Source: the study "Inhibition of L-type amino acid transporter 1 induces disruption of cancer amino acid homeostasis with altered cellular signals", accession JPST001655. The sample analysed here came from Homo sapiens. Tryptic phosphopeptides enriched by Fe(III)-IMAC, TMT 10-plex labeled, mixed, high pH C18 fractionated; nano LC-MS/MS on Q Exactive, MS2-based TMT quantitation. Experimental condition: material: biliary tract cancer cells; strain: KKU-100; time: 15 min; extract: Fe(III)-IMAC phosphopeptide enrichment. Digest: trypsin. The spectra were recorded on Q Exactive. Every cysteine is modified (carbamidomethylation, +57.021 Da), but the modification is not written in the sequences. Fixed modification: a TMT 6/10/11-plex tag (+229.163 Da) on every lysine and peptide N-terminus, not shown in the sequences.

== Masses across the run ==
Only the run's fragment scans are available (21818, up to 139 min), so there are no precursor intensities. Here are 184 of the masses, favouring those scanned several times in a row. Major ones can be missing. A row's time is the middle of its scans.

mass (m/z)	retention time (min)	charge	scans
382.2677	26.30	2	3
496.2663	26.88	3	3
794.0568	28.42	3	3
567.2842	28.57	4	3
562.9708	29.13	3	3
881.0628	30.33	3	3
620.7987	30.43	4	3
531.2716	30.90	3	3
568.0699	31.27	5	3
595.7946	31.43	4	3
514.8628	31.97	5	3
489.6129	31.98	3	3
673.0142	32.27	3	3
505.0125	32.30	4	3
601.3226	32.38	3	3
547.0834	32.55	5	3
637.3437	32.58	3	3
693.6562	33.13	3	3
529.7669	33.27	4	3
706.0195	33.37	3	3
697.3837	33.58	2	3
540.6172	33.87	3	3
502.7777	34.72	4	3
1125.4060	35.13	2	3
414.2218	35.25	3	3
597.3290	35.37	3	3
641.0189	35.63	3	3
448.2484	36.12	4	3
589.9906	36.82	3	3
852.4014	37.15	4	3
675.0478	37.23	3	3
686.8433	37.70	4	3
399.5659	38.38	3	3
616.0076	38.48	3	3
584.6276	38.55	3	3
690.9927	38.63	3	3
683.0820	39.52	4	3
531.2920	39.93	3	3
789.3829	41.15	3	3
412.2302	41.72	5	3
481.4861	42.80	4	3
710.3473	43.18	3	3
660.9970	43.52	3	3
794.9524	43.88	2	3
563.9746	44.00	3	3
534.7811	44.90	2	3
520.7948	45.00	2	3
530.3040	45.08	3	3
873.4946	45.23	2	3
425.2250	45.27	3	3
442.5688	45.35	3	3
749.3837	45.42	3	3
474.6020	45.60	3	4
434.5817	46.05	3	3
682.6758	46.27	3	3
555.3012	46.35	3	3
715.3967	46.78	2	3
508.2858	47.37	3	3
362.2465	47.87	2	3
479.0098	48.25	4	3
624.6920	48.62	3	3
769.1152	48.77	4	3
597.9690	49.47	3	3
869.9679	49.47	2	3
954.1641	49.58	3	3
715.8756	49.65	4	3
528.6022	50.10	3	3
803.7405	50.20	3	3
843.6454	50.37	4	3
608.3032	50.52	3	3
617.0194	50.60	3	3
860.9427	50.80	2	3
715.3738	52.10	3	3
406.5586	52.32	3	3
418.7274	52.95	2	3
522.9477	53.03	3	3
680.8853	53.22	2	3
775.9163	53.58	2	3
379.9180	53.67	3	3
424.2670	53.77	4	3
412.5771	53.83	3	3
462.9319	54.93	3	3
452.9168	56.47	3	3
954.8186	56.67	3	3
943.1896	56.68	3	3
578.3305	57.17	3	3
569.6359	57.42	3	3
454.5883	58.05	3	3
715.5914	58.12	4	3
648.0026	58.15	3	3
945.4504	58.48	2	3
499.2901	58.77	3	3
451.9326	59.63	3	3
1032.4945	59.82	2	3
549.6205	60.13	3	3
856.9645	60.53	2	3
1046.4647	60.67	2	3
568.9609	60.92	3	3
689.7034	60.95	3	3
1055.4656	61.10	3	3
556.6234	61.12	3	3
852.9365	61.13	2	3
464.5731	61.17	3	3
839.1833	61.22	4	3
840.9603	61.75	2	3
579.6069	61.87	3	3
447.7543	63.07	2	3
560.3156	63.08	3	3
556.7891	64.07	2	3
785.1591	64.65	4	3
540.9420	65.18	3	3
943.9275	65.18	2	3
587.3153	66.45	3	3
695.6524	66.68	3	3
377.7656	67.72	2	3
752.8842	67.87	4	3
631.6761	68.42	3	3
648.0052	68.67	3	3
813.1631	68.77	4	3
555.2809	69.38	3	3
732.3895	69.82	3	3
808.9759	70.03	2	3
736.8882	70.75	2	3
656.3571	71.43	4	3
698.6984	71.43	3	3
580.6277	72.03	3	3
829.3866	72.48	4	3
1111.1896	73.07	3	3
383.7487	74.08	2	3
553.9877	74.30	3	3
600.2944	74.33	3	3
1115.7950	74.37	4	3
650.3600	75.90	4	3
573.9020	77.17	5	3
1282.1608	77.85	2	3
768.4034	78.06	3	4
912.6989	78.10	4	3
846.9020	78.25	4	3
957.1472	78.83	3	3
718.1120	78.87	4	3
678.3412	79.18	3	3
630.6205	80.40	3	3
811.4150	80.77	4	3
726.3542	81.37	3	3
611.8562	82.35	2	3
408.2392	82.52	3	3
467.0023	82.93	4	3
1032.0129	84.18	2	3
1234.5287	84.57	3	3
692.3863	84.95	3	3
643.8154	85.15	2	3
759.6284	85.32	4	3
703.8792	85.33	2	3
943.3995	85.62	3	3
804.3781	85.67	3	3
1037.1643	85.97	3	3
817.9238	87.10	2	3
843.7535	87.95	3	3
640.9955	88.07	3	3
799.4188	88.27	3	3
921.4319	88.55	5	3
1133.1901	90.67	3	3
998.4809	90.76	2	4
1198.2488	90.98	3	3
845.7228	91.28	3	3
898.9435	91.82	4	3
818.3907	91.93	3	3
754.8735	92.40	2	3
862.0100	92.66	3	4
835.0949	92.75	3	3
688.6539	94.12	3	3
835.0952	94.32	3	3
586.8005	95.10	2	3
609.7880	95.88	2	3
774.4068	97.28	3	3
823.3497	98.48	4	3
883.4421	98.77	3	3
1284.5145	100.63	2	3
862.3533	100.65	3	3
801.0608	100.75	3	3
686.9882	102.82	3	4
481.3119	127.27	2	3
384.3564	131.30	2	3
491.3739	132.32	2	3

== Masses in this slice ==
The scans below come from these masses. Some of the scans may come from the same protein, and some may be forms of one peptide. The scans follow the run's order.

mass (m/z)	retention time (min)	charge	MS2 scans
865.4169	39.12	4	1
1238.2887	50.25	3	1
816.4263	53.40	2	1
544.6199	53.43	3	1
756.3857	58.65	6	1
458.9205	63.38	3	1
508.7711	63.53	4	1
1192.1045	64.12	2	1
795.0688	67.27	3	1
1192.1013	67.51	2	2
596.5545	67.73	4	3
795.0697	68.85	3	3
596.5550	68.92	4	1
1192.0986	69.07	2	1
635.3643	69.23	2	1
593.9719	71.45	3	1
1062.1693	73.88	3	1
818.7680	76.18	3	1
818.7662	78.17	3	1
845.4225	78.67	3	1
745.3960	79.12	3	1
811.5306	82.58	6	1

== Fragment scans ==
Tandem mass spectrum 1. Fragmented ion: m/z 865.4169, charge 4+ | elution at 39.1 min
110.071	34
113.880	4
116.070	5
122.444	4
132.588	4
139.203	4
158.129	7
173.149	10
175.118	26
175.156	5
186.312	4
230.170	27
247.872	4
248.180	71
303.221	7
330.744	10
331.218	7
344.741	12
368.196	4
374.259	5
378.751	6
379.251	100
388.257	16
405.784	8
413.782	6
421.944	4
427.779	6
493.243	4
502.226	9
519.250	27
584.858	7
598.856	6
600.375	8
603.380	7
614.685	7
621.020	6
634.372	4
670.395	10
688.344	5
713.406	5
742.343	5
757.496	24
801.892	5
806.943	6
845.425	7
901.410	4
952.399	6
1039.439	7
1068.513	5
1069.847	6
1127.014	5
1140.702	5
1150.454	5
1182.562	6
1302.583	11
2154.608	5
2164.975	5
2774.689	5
Assignments: no assignments
Likeliest peptide: none found

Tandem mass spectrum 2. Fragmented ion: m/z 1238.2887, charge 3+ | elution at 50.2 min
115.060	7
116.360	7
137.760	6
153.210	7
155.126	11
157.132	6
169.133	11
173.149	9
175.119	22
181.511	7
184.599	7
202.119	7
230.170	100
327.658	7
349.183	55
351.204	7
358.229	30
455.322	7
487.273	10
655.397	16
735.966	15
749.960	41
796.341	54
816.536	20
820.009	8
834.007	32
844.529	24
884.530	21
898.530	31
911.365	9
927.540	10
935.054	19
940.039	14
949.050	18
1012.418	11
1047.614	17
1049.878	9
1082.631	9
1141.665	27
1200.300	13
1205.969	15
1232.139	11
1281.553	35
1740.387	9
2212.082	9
Assignments: y1 (175.119), whole tag (230.170), y3 (349.183), b1 (358.229), b2 (487.273), internal EKPA (655.397), b7++ (749.960), y8 (796.341), a3 (816.536), b9++ (834.007), b3 (844.529), b10++ (898.530), y9 (911.365), b11-H2O++ (940.039), b11++ (949.050), y10 (1012.418), b14++ (1082.631), b6 (1141.665), y13 (1281.553)
Likeliest peptide: QEKPAEKPAETPVATS(ph)PTATDSTSGDSSR [90%]; QEKPAEKPAETPVAT(ph)SPTATDSTSGDSSR [5%]

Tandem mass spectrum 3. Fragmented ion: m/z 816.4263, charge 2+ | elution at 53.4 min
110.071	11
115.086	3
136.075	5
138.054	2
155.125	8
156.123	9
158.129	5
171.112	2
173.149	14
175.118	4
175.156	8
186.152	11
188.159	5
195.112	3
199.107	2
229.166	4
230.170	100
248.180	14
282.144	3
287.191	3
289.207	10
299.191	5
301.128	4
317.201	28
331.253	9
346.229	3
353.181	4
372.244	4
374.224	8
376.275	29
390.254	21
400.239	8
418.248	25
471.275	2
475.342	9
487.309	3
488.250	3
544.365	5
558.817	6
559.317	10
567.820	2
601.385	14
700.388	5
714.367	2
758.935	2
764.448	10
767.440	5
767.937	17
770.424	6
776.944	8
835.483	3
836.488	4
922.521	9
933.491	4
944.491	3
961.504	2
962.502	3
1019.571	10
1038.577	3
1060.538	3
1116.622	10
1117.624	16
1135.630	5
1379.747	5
Assignments: Imm-Y (136.075), whole tag (230.170), internal PPS (282.144), a1 (289.207), b1 (317.201), internal PPSA (353.181), y1 (376.275), a2 (390.254), b2-H2O (400.239), b2 (418.248), y2 (475.342), a3 (487.309), y3-H3PO4 (544.365), y9-H3PO4++ (558.817), y4-H3PO4 (601.385), y5-H3PO4 (764.448), p-H3PO4++ (767.440), b6 (770.424), y6-H3PO4 (835.483), y7-H3PO4 (922.521), b7 (933.491), y8-H3PO4 (1019.571), y9-H3PO4 (1116.622)
Likeliest peptide: STPPSAYGS(ph)VK [99%]

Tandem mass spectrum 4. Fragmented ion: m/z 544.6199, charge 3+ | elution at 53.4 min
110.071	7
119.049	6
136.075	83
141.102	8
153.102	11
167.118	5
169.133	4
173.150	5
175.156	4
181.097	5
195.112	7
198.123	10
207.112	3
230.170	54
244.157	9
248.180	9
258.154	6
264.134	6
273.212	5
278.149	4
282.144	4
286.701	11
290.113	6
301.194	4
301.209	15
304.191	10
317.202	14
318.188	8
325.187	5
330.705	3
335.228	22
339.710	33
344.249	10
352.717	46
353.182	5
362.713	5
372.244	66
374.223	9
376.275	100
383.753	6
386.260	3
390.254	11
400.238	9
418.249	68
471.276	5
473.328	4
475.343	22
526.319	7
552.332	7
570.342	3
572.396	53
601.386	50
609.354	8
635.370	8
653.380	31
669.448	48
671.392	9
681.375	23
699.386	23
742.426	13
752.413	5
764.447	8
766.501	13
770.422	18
The same neutral mass as scan 3, in a different charge state and at about the same time. Shared peaks include that scan's b1, b2, b6, y1 and y2.
Assignments: Imm-Y (136.075), internal PP-CO (167.118), internal PP (195.112), whole tag (230.170), internal PPS-H2O (264.134), internal PPS (282.144), y4-H3PO4++ (301.194), b1 (317.202), internal PPSA (353.182), y1 (376.275), a2 (390.254), b2-H2O (400.238), b2 (418.249), y2 (475.343), y4-H3PO4 (601.386), a5 (671.392), b5-H2O (681.375), b5 (699.386), a6 (742.426), b6-H2O (752.413), y5-H3PO4 (764.447), b6 (770.422)
Likeliest peptide: STPPSAYGS(ph)VK [99%]

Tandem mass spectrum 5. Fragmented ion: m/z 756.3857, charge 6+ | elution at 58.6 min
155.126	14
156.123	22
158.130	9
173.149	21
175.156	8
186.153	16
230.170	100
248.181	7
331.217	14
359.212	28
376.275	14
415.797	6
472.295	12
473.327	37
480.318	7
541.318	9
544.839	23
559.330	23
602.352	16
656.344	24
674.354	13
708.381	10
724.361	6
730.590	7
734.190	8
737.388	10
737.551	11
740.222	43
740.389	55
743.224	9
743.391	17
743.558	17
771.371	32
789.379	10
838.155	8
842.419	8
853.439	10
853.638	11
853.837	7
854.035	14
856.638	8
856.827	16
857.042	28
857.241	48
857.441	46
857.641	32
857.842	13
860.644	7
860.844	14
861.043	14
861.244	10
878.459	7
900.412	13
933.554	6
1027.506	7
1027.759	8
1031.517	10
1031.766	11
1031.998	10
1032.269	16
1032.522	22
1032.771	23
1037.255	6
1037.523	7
Assignments: no assignments
Likeliest peptide: no confident match

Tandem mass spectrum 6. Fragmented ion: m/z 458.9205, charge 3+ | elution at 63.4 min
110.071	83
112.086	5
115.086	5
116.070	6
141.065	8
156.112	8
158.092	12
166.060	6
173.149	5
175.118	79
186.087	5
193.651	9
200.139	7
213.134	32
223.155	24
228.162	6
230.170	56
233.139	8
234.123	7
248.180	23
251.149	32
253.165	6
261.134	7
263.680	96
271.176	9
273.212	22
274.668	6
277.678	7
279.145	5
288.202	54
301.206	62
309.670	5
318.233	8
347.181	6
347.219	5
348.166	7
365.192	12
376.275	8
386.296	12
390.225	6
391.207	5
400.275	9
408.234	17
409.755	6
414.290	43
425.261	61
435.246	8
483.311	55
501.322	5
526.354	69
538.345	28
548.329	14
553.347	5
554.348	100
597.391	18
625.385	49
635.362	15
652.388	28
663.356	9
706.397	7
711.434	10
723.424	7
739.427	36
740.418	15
Assignments: Imm-H (110.071), Imm-R-NH3 (112.086), y1-NH3 (158.092), y1 (175.118), internal AN (186.087), y3++ (213.134), internal LH-CO (223.155), whole tag (230.170), internal LH (251.149), y2-NH3 (271.176), a1 (273.212), y2 (288.202), b1 (301.206), internal NLH (365.192), a2 (386.296), y3-NH3 (408.234), b2 (414.290), y3 (425.261), b3-H3PO4 (483.311), y4 (538.345), b4-H3PO4 (554.348), b5-H3PO4 (625.385), y5-NH3 (635.362), y5 (652.388), y6-NH3 (706.397), y6 (723.424), b6-H3PO4 (739.427)
Likeliest peptide: AIS(ph)AANLHLR [99%]

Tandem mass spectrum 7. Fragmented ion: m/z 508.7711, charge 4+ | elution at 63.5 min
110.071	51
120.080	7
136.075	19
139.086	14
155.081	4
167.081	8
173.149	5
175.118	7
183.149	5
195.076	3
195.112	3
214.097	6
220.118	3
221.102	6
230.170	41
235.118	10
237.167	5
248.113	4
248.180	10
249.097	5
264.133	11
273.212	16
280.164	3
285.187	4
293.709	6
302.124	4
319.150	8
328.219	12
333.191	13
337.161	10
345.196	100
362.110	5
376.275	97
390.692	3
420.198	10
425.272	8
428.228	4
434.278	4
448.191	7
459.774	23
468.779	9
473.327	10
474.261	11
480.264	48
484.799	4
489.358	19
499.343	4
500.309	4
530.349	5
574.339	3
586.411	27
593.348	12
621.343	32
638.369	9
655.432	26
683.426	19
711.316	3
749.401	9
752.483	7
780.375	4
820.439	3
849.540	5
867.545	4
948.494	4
Assignments: Imm-H (110.071), Imm-Y (136.075), internal PP (195.112), whole tag (230.170), internal HP (235.118), y3++ (293.709), y4-H3PO4++ (328.219), internal AQH (337.161), b1 (345.196), internal PPS(ph) (362.110), y1 (376.275), y6-H3PO4++ (425.272), y6++ (474.261), a2 (480.264), y2 (489.358), y3 (586.411), a3 (593.348), b3 (621.343), y4-H3PO4 (655.432), b4 (749.401), y5-H3PO4 (752.483), b5 (820.439), y6-H3PO4 (849.540), b6 (948.494)
Likeliest peptide: DYLQAQHPPS(ph)PIK [99%]

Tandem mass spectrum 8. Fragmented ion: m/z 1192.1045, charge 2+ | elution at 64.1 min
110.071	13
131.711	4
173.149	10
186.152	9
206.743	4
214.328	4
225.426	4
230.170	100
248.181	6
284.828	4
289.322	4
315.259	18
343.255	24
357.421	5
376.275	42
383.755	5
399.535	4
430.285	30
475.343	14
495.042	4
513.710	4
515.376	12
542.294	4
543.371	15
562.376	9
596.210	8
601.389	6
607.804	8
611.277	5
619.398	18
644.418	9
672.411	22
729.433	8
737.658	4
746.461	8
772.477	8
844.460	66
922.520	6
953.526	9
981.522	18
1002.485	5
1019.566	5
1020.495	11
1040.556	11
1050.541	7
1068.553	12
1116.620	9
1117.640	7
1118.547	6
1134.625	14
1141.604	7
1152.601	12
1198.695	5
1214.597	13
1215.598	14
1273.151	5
Relative to scan 3, the neutral mass is about 751.36 Da heavier. The peaks in common include that scan's y1 and y2. Moved by the same mass: scan 3's b1 to 1068.553 (b8 here).
Assignments: Imm-H (110.071), whole tag (230.170), a1 (315.259), b1 (343.255), y1 (376.275), b2 (430.285), y2 (475.343), a3 (515.376), b3 (543.371), y3 (562.376), internal PPS(ph)AY (596.210), y4-H2O (601.389), y9++ (607.804), y4 (619.398), a4 (644.418), b4 (672.411), b5 (729.433), b6 (844.460), y7-H3PO4 (922.520), a7 (953.526), b7 (981.522), y7-H2O (1002.485), y8-H3PO4 (1019.566), y7 (1020.495), a8 (1040.556), b8-H2O (1050.541), b8 (1068.553), y9-H3PO4 (1116.620), y9 (1214.597), y9 13C (1215.598)
Likeliest peptide: LSLEGDHSTPPS(ph)AYGSVK [98%]

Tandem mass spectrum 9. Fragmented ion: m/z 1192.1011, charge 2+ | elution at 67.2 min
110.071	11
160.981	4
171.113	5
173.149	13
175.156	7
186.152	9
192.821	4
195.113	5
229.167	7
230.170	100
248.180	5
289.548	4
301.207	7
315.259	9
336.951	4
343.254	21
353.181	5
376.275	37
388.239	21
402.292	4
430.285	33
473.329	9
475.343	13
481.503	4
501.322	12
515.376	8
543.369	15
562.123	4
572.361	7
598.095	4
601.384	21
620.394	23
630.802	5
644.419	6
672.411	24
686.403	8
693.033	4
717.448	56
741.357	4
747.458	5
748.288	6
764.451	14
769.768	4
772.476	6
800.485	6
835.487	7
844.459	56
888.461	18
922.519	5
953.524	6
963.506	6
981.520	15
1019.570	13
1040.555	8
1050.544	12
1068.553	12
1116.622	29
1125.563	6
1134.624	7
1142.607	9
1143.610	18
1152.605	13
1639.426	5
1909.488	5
The same precursor as scan 8, but 3 min later. A modification may sit on another residue here, which would move the fragments between the two sites. Recurring here: scan 8's b2, b3, b4, b6, b7, b8, y1 and y2.
Assignments: Imm-H (110.071), internal PP (195.113), whole tag (230.170), a1 (315.259), b1 (343.254), internal PPSA (353.181), y1 (376.275), a2 (402.292), b2 (430.285), y2 (475.343), a3 (515.376), b3 (543.369), y4-H3PO4 (601.384), a4 (644.419), b4 (672.411), y5-H3PO4 (764.451), y6-H3PO4 (835.487), b6 (844.459), y7-H3PO4 (922.519), a7 (953.524), b7-H2O (963.506), b7 (981.520), y8-H3PO4 (1019.570), a8 (1040.555), b8-H2O (1050.544), b8 (1068.553), y9-H3PO4 (1116.622)
Likeliest peptide: LSLEGDHSTPPSAYGS(ph)VK [99%]

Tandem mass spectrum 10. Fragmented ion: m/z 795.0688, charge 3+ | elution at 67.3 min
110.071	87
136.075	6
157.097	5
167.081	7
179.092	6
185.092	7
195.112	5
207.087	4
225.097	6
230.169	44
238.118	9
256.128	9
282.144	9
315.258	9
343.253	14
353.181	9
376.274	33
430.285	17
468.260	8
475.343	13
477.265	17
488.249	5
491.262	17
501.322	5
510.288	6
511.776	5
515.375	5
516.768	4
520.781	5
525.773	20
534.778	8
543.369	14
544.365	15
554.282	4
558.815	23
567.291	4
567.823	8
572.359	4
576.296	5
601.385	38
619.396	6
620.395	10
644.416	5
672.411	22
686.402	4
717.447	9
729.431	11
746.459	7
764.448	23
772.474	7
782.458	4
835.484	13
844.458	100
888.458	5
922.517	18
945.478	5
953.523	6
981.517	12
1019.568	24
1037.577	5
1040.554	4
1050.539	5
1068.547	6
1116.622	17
The same neutral mass as scan 9, at another charge and at about the same time. The peaks in common include that scan's b2, b3, b4, b6, b7, b8, y1 and y2.
Assignments: Imm-H (110.071), Imm-Y (136.075), internal PS-CO (157.097), internal PS-H2O (167.081), internal PS (185.092), internal PP (195.112), internal HS-H2O (207.087), internal HS (225.097), whole tag (230.169), internal PSA-H2O (238.118), internal PSA (256.128), internal PPS (282.144), a1 (315.258), b1 (343.253), internal PPSA (353.181), y1 (376.274), b2 (430.285), y2 (475.343), b7++ (491.262), y8-H3PO4++ (510.288), a3 (515.375), b8-H2O++ (525.773), b8++ (534.778), b3 (543.369), y3-H3PO4 (544.365), y9-H3PO4++ (558.815), b9-H2O++ (576.296), y4-H3PO4 (601.385), a4 (644.416), b4 (672.411), b5 (729.431), y5-H3PO4 (764.448), y6-H3PO4 (835.484), b6 (844.458), y7-H3PO4 (922.517), a7 (953.523), b7 (981.517), y8-H3PO4 (1019.568), a8 (1040.554), b8-H2O (1050.539), b8 (1068.547), y9-H3PO4 (1116.622)
Likeliest peptide: LSLEGDHSTPPSAYGS(ph)VK [99%]

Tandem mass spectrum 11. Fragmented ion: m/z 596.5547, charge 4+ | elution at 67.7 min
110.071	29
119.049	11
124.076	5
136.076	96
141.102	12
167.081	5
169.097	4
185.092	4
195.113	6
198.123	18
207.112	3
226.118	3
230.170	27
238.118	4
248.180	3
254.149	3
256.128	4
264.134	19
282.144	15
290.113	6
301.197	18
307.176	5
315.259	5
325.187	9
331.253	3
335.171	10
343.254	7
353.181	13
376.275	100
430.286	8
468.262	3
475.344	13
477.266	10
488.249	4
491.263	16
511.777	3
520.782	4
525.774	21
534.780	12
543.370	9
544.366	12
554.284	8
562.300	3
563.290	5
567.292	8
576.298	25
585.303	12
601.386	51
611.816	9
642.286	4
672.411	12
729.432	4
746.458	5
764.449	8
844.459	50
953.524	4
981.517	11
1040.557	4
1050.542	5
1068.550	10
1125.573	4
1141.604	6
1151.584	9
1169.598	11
Same neutral mass as scan 9, at another charge and at about the same time. Recurring here: scan 9's b2, b3, b4, b6, b7, b8, y1 and y2.
Assignments: Imm-H (110.071), Imm-Y (136.076), internal PS-H2O (167.081), internal PS (185.092), internal PP (195.113), whole tag (230.170), internal PSA-H2O (238.118), internal PSA (256.128), internal PPS-H2O (264.134), internal PPS (282.144), y4-H3PO4++ (301.197), a1 (315.259), b1 (343.254), internal PPSA (353.181), y1 (376.275), b2 (430.286), y2 (475.344), b7++ (491.263), b8-H2O++ (525.774), b8++ (534.780), b3 (543.370), y3-H3PO4 (544.366), b9-H2O++ (576.298), b9++ (585.303), y4-H3PO4 (601.386), b4 (672.411), b5 (729.432), y5-H3PO4 (764.449), b6 (844.459), a7 (953.524), b7 (981.517), a8 (1040.557), b8-H2O (1050.542), b8 (1068.550), a9 (1141.604), b9-H2O (1151.584), b9 (1169.598)
Likeliest peptide: LSLEGDHSTPPSAYGS(ph)VK [99%]

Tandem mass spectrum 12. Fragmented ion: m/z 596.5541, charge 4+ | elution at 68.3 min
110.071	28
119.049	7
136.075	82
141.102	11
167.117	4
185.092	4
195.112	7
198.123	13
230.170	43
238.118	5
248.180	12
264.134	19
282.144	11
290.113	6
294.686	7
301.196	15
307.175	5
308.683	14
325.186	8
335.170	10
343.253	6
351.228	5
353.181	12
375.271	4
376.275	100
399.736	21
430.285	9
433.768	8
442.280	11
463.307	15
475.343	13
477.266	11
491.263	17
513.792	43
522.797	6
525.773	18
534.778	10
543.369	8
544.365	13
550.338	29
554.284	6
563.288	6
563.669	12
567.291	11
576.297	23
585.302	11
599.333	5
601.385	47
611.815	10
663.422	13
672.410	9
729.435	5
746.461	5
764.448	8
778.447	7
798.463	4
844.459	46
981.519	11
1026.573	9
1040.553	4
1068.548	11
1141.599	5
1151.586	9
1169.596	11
The same neutral mass as scan 9, at another charge. Recurring here: scan 9's b2, b3, b4, b6, b7, b8, y1 and y2.
Assignments: Imm-H (110.071), Imm-Y (136.075), internal PP-CO (167.117), internal PS (185.092), internal PP (195.112), whole tag (230.170), internal PPS-H2O (264.134), internal PPS (282.144), y4-H3PO4++ (301.196), b1 (343.253), internal PPSA (353.181), y1 (376.275), b2 (430.285), y2 (475.343), b7++ (491.263), b8-H2O++ (525.773), b8++ (534.778), b3 (543.369), y3-H3PO4 (544.365), b9-H2O++ (576.297), b9++ (585.302), y4-H3PO4 (601.385), b4 (672.410), b5 (729.435), y5-H3PO4 (764.448), b6 (844.459), b7 (981.519), a8 (1040.553), b8 (1068.548), a9 (1141.599), b9-H2O (1151.586), b9 (1169.596)
Likeliest peptide: LSLEGDHSTPPSAYGS(ph)VK [99%]

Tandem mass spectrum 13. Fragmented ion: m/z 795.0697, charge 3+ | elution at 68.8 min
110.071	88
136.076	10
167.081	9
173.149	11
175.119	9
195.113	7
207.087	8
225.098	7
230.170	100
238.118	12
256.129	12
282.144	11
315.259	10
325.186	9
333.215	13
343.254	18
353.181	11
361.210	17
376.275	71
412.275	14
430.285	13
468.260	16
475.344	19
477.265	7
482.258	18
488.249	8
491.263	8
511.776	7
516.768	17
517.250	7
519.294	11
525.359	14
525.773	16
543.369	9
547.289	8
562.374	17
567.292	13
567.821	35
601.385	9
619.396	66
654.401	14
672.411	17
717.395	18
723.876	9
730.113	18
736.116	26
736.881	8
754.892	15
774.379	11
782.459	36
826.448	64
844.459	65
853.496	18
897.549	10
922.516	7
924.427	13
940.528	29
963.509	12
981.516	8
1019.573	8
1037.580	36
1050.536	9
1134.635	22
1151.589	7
Same neutral mass as scan 12, at another charge. A modification may sit on another residue here, which would move the fragments between the two sites. Shared peaks include scan 12's b2, b3, b4, b6, b7, b7++, y1 and y2.
Assignments: Imm-H (110.071), Imm-Y (136.076), internal PP (195.113), whole tag (230.170), internal PSA-H2O (238.118), internal PSA (256.129), internal PPS (282.144), a1 (315.259), b1 (343.254), internal PPSA (353.181), y1 (376.275), b2-H2O (412.275), b2 (430.285), y2 (475.344), b7-H2O++ (482.258), b7++ (491.263), y8++ (519.294), b3-H2O (525.359), b8-H3PO4++ (525.773), b3 (543.369), y3 (562.374), y9++ (567.821), y4-H2O (601.385), y4 (619.396), b4-H2O (654.401), b4 (672.411), y5 (782.459), b6-H2O (826.448), b6 (844.459), y6 (853.496), y7-H2O (922.516), y7 (940.528), b7-H2O (963.509), b7 (981.516), y8-H2O (1019.573), y8 (1037.580), b8-H3PO4 (1050.536), y9 (1134.635), b9-H3PO4 (1151.589)
Likeliest peptide: LSLEGDHS(ph)TPPSAYGSVK [95%]

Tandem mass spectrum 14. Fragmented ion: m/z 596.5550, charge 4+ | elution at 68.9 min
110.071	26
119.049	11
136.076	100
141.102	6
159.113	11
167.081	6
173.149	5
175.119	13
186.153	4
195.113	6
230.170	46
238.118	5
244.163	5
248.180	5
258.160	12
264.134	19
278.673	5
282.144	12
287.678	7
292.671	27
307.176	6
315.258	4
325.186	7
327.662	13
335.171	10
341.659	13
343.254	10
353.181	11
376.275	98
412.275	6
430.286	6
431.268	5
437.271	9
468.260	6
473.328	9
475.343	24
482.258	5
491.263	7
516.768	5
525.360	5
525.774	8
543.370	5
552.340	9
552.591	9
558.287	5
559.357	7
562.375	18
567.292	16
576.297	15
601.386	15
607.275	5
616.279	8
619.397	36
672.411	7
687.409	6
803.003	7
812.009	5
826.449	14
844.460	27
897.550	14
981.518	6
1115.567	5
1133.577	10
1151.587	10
The same precursor as scan 11. A modification may sit on another residue here, which would move the fragments between the two sites. The peaks in common include that scan's b2, b3, b4, b6, b7, b7++, y1 and y2.
Assignments: Imm-H (110.071), Imm-Y (136.076), internal PP (195.113), whole tag (230.170), internal PPS-H2O (264.134), internal PPS (282.144), a1 (315.258), b1 (343.254), internal PPSA (353.181), y1 (376.275), b2-H2O (412.275), b2 (430.286), y2 (475.343), b7-H2O++ (482.258), b7++ (491.263), b3-H2O (525.360), b8-H3PO4++ (525.774), b3 (543.370), y3 (562.375), b9-H3PO4++ (576.297), y4-H2O (601.386), b9-H2O++ (616.279), y4 (619.397), b4 (672.411), b6-H2O (826.449), b6 (844.460), b7 (981.518), b9-H3PO4 (1151.587)
Likeliest peptide: LSLEGDHS(ph)TPPSAYGSVK [70%]; LSLEGDHST(ph)PPSAYGSVK [30%]

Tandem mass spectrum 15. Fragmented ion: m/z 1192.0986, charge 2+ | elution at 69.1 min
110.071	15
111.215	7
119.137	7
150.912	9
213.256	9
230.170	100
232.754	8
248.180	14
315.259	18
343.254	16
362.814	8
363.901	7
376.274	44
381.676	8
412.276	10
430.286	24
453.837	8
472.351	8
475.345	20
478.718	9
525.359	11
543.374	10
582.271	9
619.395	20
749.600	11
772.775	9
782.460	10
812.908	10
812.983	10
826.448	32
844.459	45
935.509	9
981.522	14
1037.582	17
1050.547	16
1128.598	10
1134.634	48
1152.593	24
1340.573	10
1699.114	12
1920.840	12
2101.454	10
The same neutral mass as scan 10, at another charge, but 2 min later. A modification may sit on another residue here, which would move the fragments between the two sites. Recurring here: scan 10's b1, b2, b3, b6, b7, y1 and y2.
Assignments: Imm-H (110.071), whole tag (230.170), a1 (315.259), b1 (343.254), y1 (376.274), b2-H2O (412.276), b2 (430.286), y2 (475.345), b3-H2O (525.359), b3 (543.374), y4 (619.395), y5 (782.460), b6-H2O (826.448), b6 (844.459), b7 (981.522), y8 (1037.582), b8-H3PO4 (1050.547), y9 (1134.634)
Likeliest peptide: LSLEGDHS(ph)TPPSAYGSVK [55%]; LSLEGDHST(ph)PPSAYGSVK [45%]

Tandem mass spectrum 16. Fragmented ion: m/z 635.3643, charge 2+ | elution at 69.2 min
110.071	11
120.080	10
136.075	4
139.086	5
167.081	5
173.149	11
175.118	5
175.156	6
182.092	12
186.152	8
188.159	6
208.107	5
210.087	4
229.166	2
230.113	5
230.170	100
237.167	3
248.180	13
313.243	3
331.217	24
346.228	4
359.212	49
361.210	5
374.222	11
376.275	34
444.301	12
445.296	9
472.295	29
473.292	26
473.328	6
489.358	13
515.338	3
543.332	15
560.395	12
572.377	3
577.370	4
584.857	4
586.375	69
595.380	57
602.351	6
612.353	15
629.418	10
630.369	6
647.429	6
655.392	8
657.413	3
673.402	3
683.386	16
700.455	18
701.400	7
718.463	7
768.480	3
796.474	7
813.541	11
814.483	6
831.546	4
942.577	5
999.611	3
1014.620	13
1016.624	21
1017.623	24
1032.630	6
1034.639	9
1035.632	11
Assignments: whole tag (230.170), a1 (331.217), b1 (359.212), y1 (376.275), a2 (444.301), b2 (472.295), y2 (489.358), a3 (515.338), b3 (543.332), y3 (560.395), p-H3PO4++ (586.375), b4-H3PO4 (612.353), y4-H3PO4 (629.418), b5-H3PO4 (683.386), y5-H3PO4 (700.455), b6-H3PO4 (796.474), y6-H3PO4 (813.541)
Likeliest peptide: ELAS(ph)ALK [90%]; ELAS(ph)AIK [10%]

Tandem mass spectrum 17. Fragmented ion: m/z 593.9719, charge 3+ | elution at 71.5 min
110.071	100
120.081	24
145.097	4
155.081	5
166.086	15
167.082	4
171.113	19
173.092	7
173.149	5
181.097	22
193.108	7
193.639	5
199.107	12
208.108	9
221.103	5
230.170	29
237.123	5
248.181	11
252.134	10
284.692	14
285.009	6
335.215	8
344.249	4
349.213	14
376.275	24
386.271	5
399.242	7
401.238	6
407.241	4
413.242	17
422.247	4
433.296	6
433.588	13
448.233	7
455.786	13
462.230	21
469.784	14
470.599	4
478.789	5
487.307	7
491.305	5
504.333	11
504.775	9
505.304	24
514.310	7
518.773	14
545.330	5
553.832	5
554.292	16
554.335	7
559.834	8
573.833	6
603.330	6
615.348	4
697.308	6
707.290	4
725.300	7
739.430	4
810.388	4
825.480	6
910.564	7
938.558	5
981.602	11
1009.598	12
Assignments: Imm-H (110.071), Imm-F (120.081), internal TA-CO (145.097), internal TA-H2O (155.081), y1 (166.086), internal TP-CO (171.113), internal TA (173.092), internal TP-H2O (181.097), b1++ (193.639), internal TP (199.107), whole tag (230.170), y2 (237.123), b3-H3PO4++ (284.692), b4-H3PO4++ (349.213), b1 (386.271), b5-H3PO4++ (413.242), b5++ (462.230), b6-H3PO4++ (469.784), b7-H3PO4++ (505.304), b6++ (518.773), b7++ (554.292), b8-H3PO4++ (573.833), b5-H3PO4 (825.480), b6-H3PO4 (938.558), b7-H3PO4 (1009.598)
Likeliest peptide: RLS(ph)EQLAHTPTAF [99%]

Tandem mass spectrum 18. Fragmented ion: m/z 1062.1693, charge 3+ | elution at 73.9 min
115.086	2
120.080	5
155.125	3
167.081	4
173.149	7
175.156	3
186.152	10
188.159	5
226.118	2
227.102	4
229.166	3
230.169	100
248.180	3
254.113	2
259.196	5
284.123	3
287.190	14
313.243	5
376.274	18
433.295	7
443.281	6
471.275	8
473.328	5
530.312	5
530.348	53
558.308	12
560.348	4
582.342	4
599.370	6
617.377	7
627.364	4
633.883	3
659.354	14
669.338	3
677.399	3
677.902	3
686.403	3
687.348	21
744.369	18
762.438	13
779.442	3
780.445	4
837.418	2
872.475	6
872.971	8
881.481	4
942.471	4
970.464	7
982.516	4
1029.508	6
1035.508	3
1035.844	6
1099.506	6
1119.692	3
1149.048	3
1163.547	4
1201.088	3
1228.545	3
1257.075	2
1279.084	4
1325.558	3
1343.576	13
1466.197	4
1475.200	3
Assignments: Imm-F (120.080), internal PE (227.102), whole tag (230.169), a1 (259.196), internal EGP (284.123), b1 (287.190), y1 (376.274), y2 (433.295), a3 (443.281), b3 (471.275), a4 (530.312), y3 (530.348), b4 (558.308), y6-H3PO4++ (560.348), y4-H3PO4 (599.370), y7-H3PO4++ (633.883), a5 (659.354), b5-H2O (669.338), y8-H3PO4++ (677.399), y8-H3PO4++ 13C (677.902), b5 (687.348), b6 (744.369), y5-H3PO4 (762.438), y10-H3PO4++ (779.442), y12-H3PO4++ (872.475), y12-H3PO4++ 13C (872.971), a8 (942.471), b8 (970.464), p-H3PO4+++ (1029.508), b9 (1099.506), y6-H3PO4 (1119.692), b10 (1228.545), b20-H3PO4++ (1279.084), b11-H2O (1325.558), b11 (1343.576)
Likeliest peptide: GPSSEGPEEEDGEGFSFKYS(ph)PGK [95%]

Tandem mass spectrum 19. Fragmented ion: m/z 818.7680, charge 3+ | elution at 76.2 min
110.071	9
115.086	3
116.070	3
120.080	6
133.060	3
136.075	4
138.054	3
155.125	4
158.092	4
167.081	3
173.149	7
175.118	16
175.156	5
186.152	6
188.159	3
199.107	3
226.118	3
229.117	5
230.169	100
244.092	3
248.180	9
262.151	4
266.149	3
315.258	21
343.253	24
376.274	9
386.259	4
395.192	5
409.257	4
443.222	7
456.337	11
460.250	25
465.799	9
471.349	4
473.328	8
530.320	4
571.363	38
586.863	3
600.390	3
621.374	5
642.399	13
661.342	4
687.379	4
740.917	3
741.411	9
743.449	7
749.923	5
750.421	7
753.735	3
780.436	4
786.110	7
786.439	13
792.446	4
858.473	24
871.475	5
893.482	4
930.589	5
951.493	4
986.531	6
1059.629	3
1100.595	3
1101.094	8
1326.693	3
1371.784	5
Assignments: y1-NH3 (158.092), y1 (175.118), internal PT (199.107), internal LD (229.117), whole tag (230.169), internal DQ (244.092), y2 (262.151), a1 (315.258), b1 (343.253), y5++ (409.257), y4-NH3 (443.222), b2 (456.337), y4 (460.250), y6++ (465.799), internal LK (471.349), y7++ (530.320), b3 (571.363), y8++ (586.863), internal ELK (600.390), y9-H3PO4++ (621.374), b4 (642.399), b5 (743.449), y11-H3PO4++ (749.923), y11-H3PO4++ 13C (750.421), p-H3PO4+++ (786.110), p-H3PO4+++ 13C (786.439), b6 (858.473), y14-H3PO4++ (893.482), y6 (930.589), b7 (986.531), y7 (1059.629)
Likeliest peptide: ILDATDQES(ph)LELKPTSR [99%]

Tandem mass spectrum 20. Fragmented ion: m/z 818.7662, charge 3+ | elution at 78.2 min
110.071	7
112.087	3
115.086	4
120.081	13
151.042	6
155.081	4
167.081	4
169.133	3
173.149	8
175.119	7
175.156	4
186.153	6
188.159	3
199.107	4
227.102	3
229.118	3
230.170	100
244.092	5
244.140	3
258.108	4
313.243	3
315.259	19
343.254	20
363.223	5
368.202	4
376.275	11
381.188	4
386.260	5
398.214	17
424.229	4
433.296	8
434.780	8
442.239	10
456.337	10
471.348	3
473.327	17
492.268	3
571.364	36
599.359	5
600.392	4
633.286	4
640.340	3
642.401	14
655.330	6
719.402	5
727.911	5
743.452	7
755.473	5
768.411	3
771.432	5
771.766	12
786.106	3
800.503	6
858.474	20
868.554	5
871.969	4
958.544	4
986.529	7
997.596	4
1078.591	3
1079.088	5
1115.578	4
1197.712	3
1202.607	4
The same precursor as scan 19, but 2 min later. A modification may sit on another residue here, which would move the fragments between the two sites. Shared peaks include that scan's b1, b2, b3, b4, b5, b6, b7 and y1.
Assignments: Imm-R-NH3 (112.087), y1 (175.119), whole tag (230.170), y2-H3PO4 (244.140), a1 (315.259), b1 (343.254), y4-H3PO4 (442.239), b2 (456.337), b3 (571.364), internal ELK (600.392), b4 (642.401), b5 (743.452), p-H3PO4+++ (786.106), b6 (858.474), a7 (958.544), b7 (986.529), b8 (1115.578), b9 (1202.607)
Likeliest peptide: ILDATDQESLELKPTS(ph)R [85%]; ILDATDQESLELKPT(ph)SR [15%]

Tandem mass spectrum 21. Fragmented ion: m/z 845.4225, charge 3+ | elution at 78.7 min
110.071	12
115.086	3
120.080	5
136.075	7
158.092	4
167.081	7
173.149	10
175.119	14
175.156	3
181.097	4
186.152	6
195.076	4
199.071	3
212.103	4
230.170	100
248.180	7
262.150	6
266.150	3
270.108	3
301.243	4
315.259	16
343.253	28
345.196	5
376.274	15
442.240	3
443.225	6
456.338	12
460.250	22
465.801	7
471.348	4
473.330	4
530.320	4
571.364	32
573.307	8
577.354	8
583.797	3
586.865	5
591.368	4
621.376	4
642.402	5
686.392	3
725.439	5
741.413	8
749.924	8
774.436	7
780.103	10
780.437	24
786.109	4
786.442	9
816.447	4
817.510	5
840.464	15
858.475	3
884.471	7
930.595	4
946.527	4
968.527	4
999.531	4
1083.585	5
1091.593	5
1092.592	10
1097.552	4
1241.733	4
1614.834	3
Compared with scan 19, this peptide measures about 79.96 Da heavier. Recurring here: that scan's b4, y1, y2, y4, y6, y6++, y7++ and y8++.
Assignments: y1-NH3 (158.092), y1 (175.119), whole tag (230.170), y2 (262.150), a1 (315.259), b1 (343.253), y4-H2O (442.240), y4-NH3 (443.225), b2 (456.338), y4 (460.250), y6++ (465.801), y7++ (530.320), b3 (571.364), y8++ (586.865), y9-H3PO4++ (621.376), b4 (642.402), b5-H3PO4 (725.439), y11-H3PO4++ (749.924), y5 (817.510), b6-H3PO4 (840.464), y6 (930.595), b7-H3PO4 (968.527), y9-H3PO4 (1241.733)
Likeliest peptide: ILDAT(ph)DQES(ph)LELKPTSR [99%]

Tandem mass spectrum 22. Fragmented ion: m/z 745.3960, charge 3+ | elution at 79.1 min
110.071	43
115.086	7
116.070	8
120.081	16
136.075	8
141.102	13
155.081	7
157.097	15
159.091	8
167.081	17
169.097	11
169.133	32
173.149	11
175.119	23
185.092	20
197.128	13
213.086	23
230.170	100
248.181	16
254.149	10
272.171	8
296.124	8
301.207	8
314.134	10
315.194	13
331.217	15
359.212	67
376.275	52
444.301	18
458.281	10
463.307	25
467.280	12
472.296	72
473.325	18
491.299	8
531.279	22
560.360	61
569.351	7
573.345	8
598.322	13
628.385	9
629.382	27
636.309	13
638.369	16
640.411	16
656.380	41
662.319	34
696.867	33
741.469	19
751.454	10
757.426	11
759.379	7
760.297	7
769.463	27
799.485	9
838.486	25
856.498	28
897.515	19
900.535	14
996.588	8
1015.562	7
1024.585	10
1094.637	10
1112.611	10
Assignments: internal PA-CO (141.102), internal PS-CO (157.097), internal PS-H2O (167.081), internal PA (169.097), internal PS (185.092), internal PD (213.086), whole tag (230.170), y3-NH3++ (272.171), internal PDT-H2O (296.124), internal PDT (314.134), y4-H3PO4++ (315.194), a1 (331.217), b1 (359.212), y1 (376.275), a2 (444.301), y2 (463.307), b2 (472.296), y3 (560.360), b3 (569.351), a4 (628.385), y4-H3PO4 (629.382), b4-H2O (638.369), b4 (656.380), a5 (741.469), b5-H2O (751.454), b5 (769.463), y6-H3PO4 (799.485), b6-H2O (838.486), b6 (856.498), y7-H3PO4 (900.535), a8 (996.588), y8-H3PO4 (1015.562), b8 (1024.585), y9-H3PO4 (1112.611)
Likeliest peptide: ELPSLSPAPDTGLS(ph)PSK [99%]

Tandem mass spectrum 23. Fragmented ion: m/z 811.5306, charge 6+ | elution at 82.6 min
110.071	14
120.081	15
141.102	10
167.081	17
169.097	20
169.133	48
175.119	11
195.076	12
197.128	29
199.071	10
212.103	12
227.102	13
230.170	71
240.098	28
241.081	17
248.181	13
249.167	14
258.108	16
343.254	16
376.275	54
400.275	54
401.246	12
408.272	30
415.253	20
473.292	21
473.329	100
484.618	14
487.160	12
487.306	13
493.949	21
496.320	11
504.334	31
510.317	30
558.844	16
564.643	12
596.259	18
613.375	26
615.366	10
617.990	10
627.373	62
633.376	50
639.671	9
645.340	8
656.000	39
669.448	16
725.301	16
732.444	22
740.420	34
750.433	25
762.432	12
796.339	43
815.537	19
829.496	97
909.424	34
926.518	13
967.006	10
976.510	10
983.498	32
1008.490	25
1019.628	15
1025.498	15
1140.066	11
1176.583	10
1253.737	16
Assignments: no assignments
Likeliest peptide: none found

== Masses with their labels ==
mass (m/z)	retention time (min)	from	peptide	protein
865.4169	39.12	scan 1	unassigned	-
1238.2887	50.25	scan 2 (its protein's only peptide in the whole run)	QEKPAEKPAETPVATS(ph)PTATDSTSGDSSR (site uncertain)	RAD23B (rests on one peptide)
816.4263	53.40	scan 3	STPPSAYGS(ph)VK	ANXA2 (or a close relative)
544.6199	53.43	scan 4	STPPSAYGS(ph)VK	ANXA2 (or a close relative)
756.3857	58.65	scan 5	unassigned	-
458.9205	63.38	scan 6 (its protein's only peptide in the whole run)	AIS(ph)AANLHLR	PRPF8 (rests on one peptide)
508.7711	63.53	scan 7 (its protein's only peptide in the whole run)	DYLQAQHPPS(ph)PIK	CCDC88C (rests on one peptide)
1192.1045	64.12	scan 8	LSLEGDHSTPPS(ph)AYGSVK	ANXA2 (or a close relative)
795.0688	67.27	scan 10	LSLEGDHSTPPSAYGS(ph)VK	ANXA2 (or a close relative)
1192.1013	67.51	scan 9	LSLEGDHSTPPSAYGS(ph)VK	ANXA2 (or a close relative)
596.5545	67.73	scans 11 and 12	LSLEGDHSTPPSAYGS(ph)VK	ANXA2 (or a close relative)
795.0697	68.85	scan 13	LSLEGDHS(ph)TPPSAYGSVK	ANXA2 (or a close relative)
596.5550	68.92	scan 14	LSLEGDHS(ph)TPPSAYGSVK (site uncertain)	ANXA2 (or a close relative)
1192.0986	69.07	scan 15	LSLEGDHS(ph)TPPSAYGSVK (site uncertain)	ANXA2 (or a close relative)
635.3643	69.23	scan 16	ELAS(ph)ALK	ANXA2 (or a close relative)
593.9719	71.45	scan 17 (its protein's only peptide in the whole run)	RLS(ph)EQLAHTPTAF	PI4KB (rests on one peptide)
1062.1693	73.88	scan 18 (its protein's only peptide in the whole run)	GPSSEGPEEEDGEGFSFKYS(ph)PGK	MXRA7 (rests on one peptide)
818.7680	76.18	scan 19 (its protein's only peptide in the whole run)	ILDATDQES(ph)LELKPTSR	KIAA0319L (rests on one peptide)
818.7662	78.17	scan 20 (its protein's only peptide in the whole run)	ILDATDQESLELKPTS(ph)R (site uncertain)	KIAA0319L (rests on one peptide)
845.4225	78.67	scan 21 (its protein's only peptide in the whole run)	ILDAT(ph)DQES(ph)LELKPTSR	KIAA0319L (rests on one peptide)
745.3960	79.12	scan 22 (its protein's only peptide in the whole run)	ELPSLSPAPDTGLS(ph)PSK	PI4KB (rests on one peptide)
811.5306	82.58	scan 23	unassigned	-

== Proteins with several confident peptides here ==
- Scans 3, 4, 8, 9, 10, 11, 12, 13, 14, 15 and 16: 3 peptides of Annexin A2 (ANXA2, P07355). These scans cover residues 11-28 and 82-88 of its 339 residues. Each could also come from a close relative.
- Scans 17 and 22: 2 peptides of Phosphatidylinositol 4-kinase beta (PI4KB, Q9UBF8). These scans cover residues 253-269 and 509-521 of its 816 residues.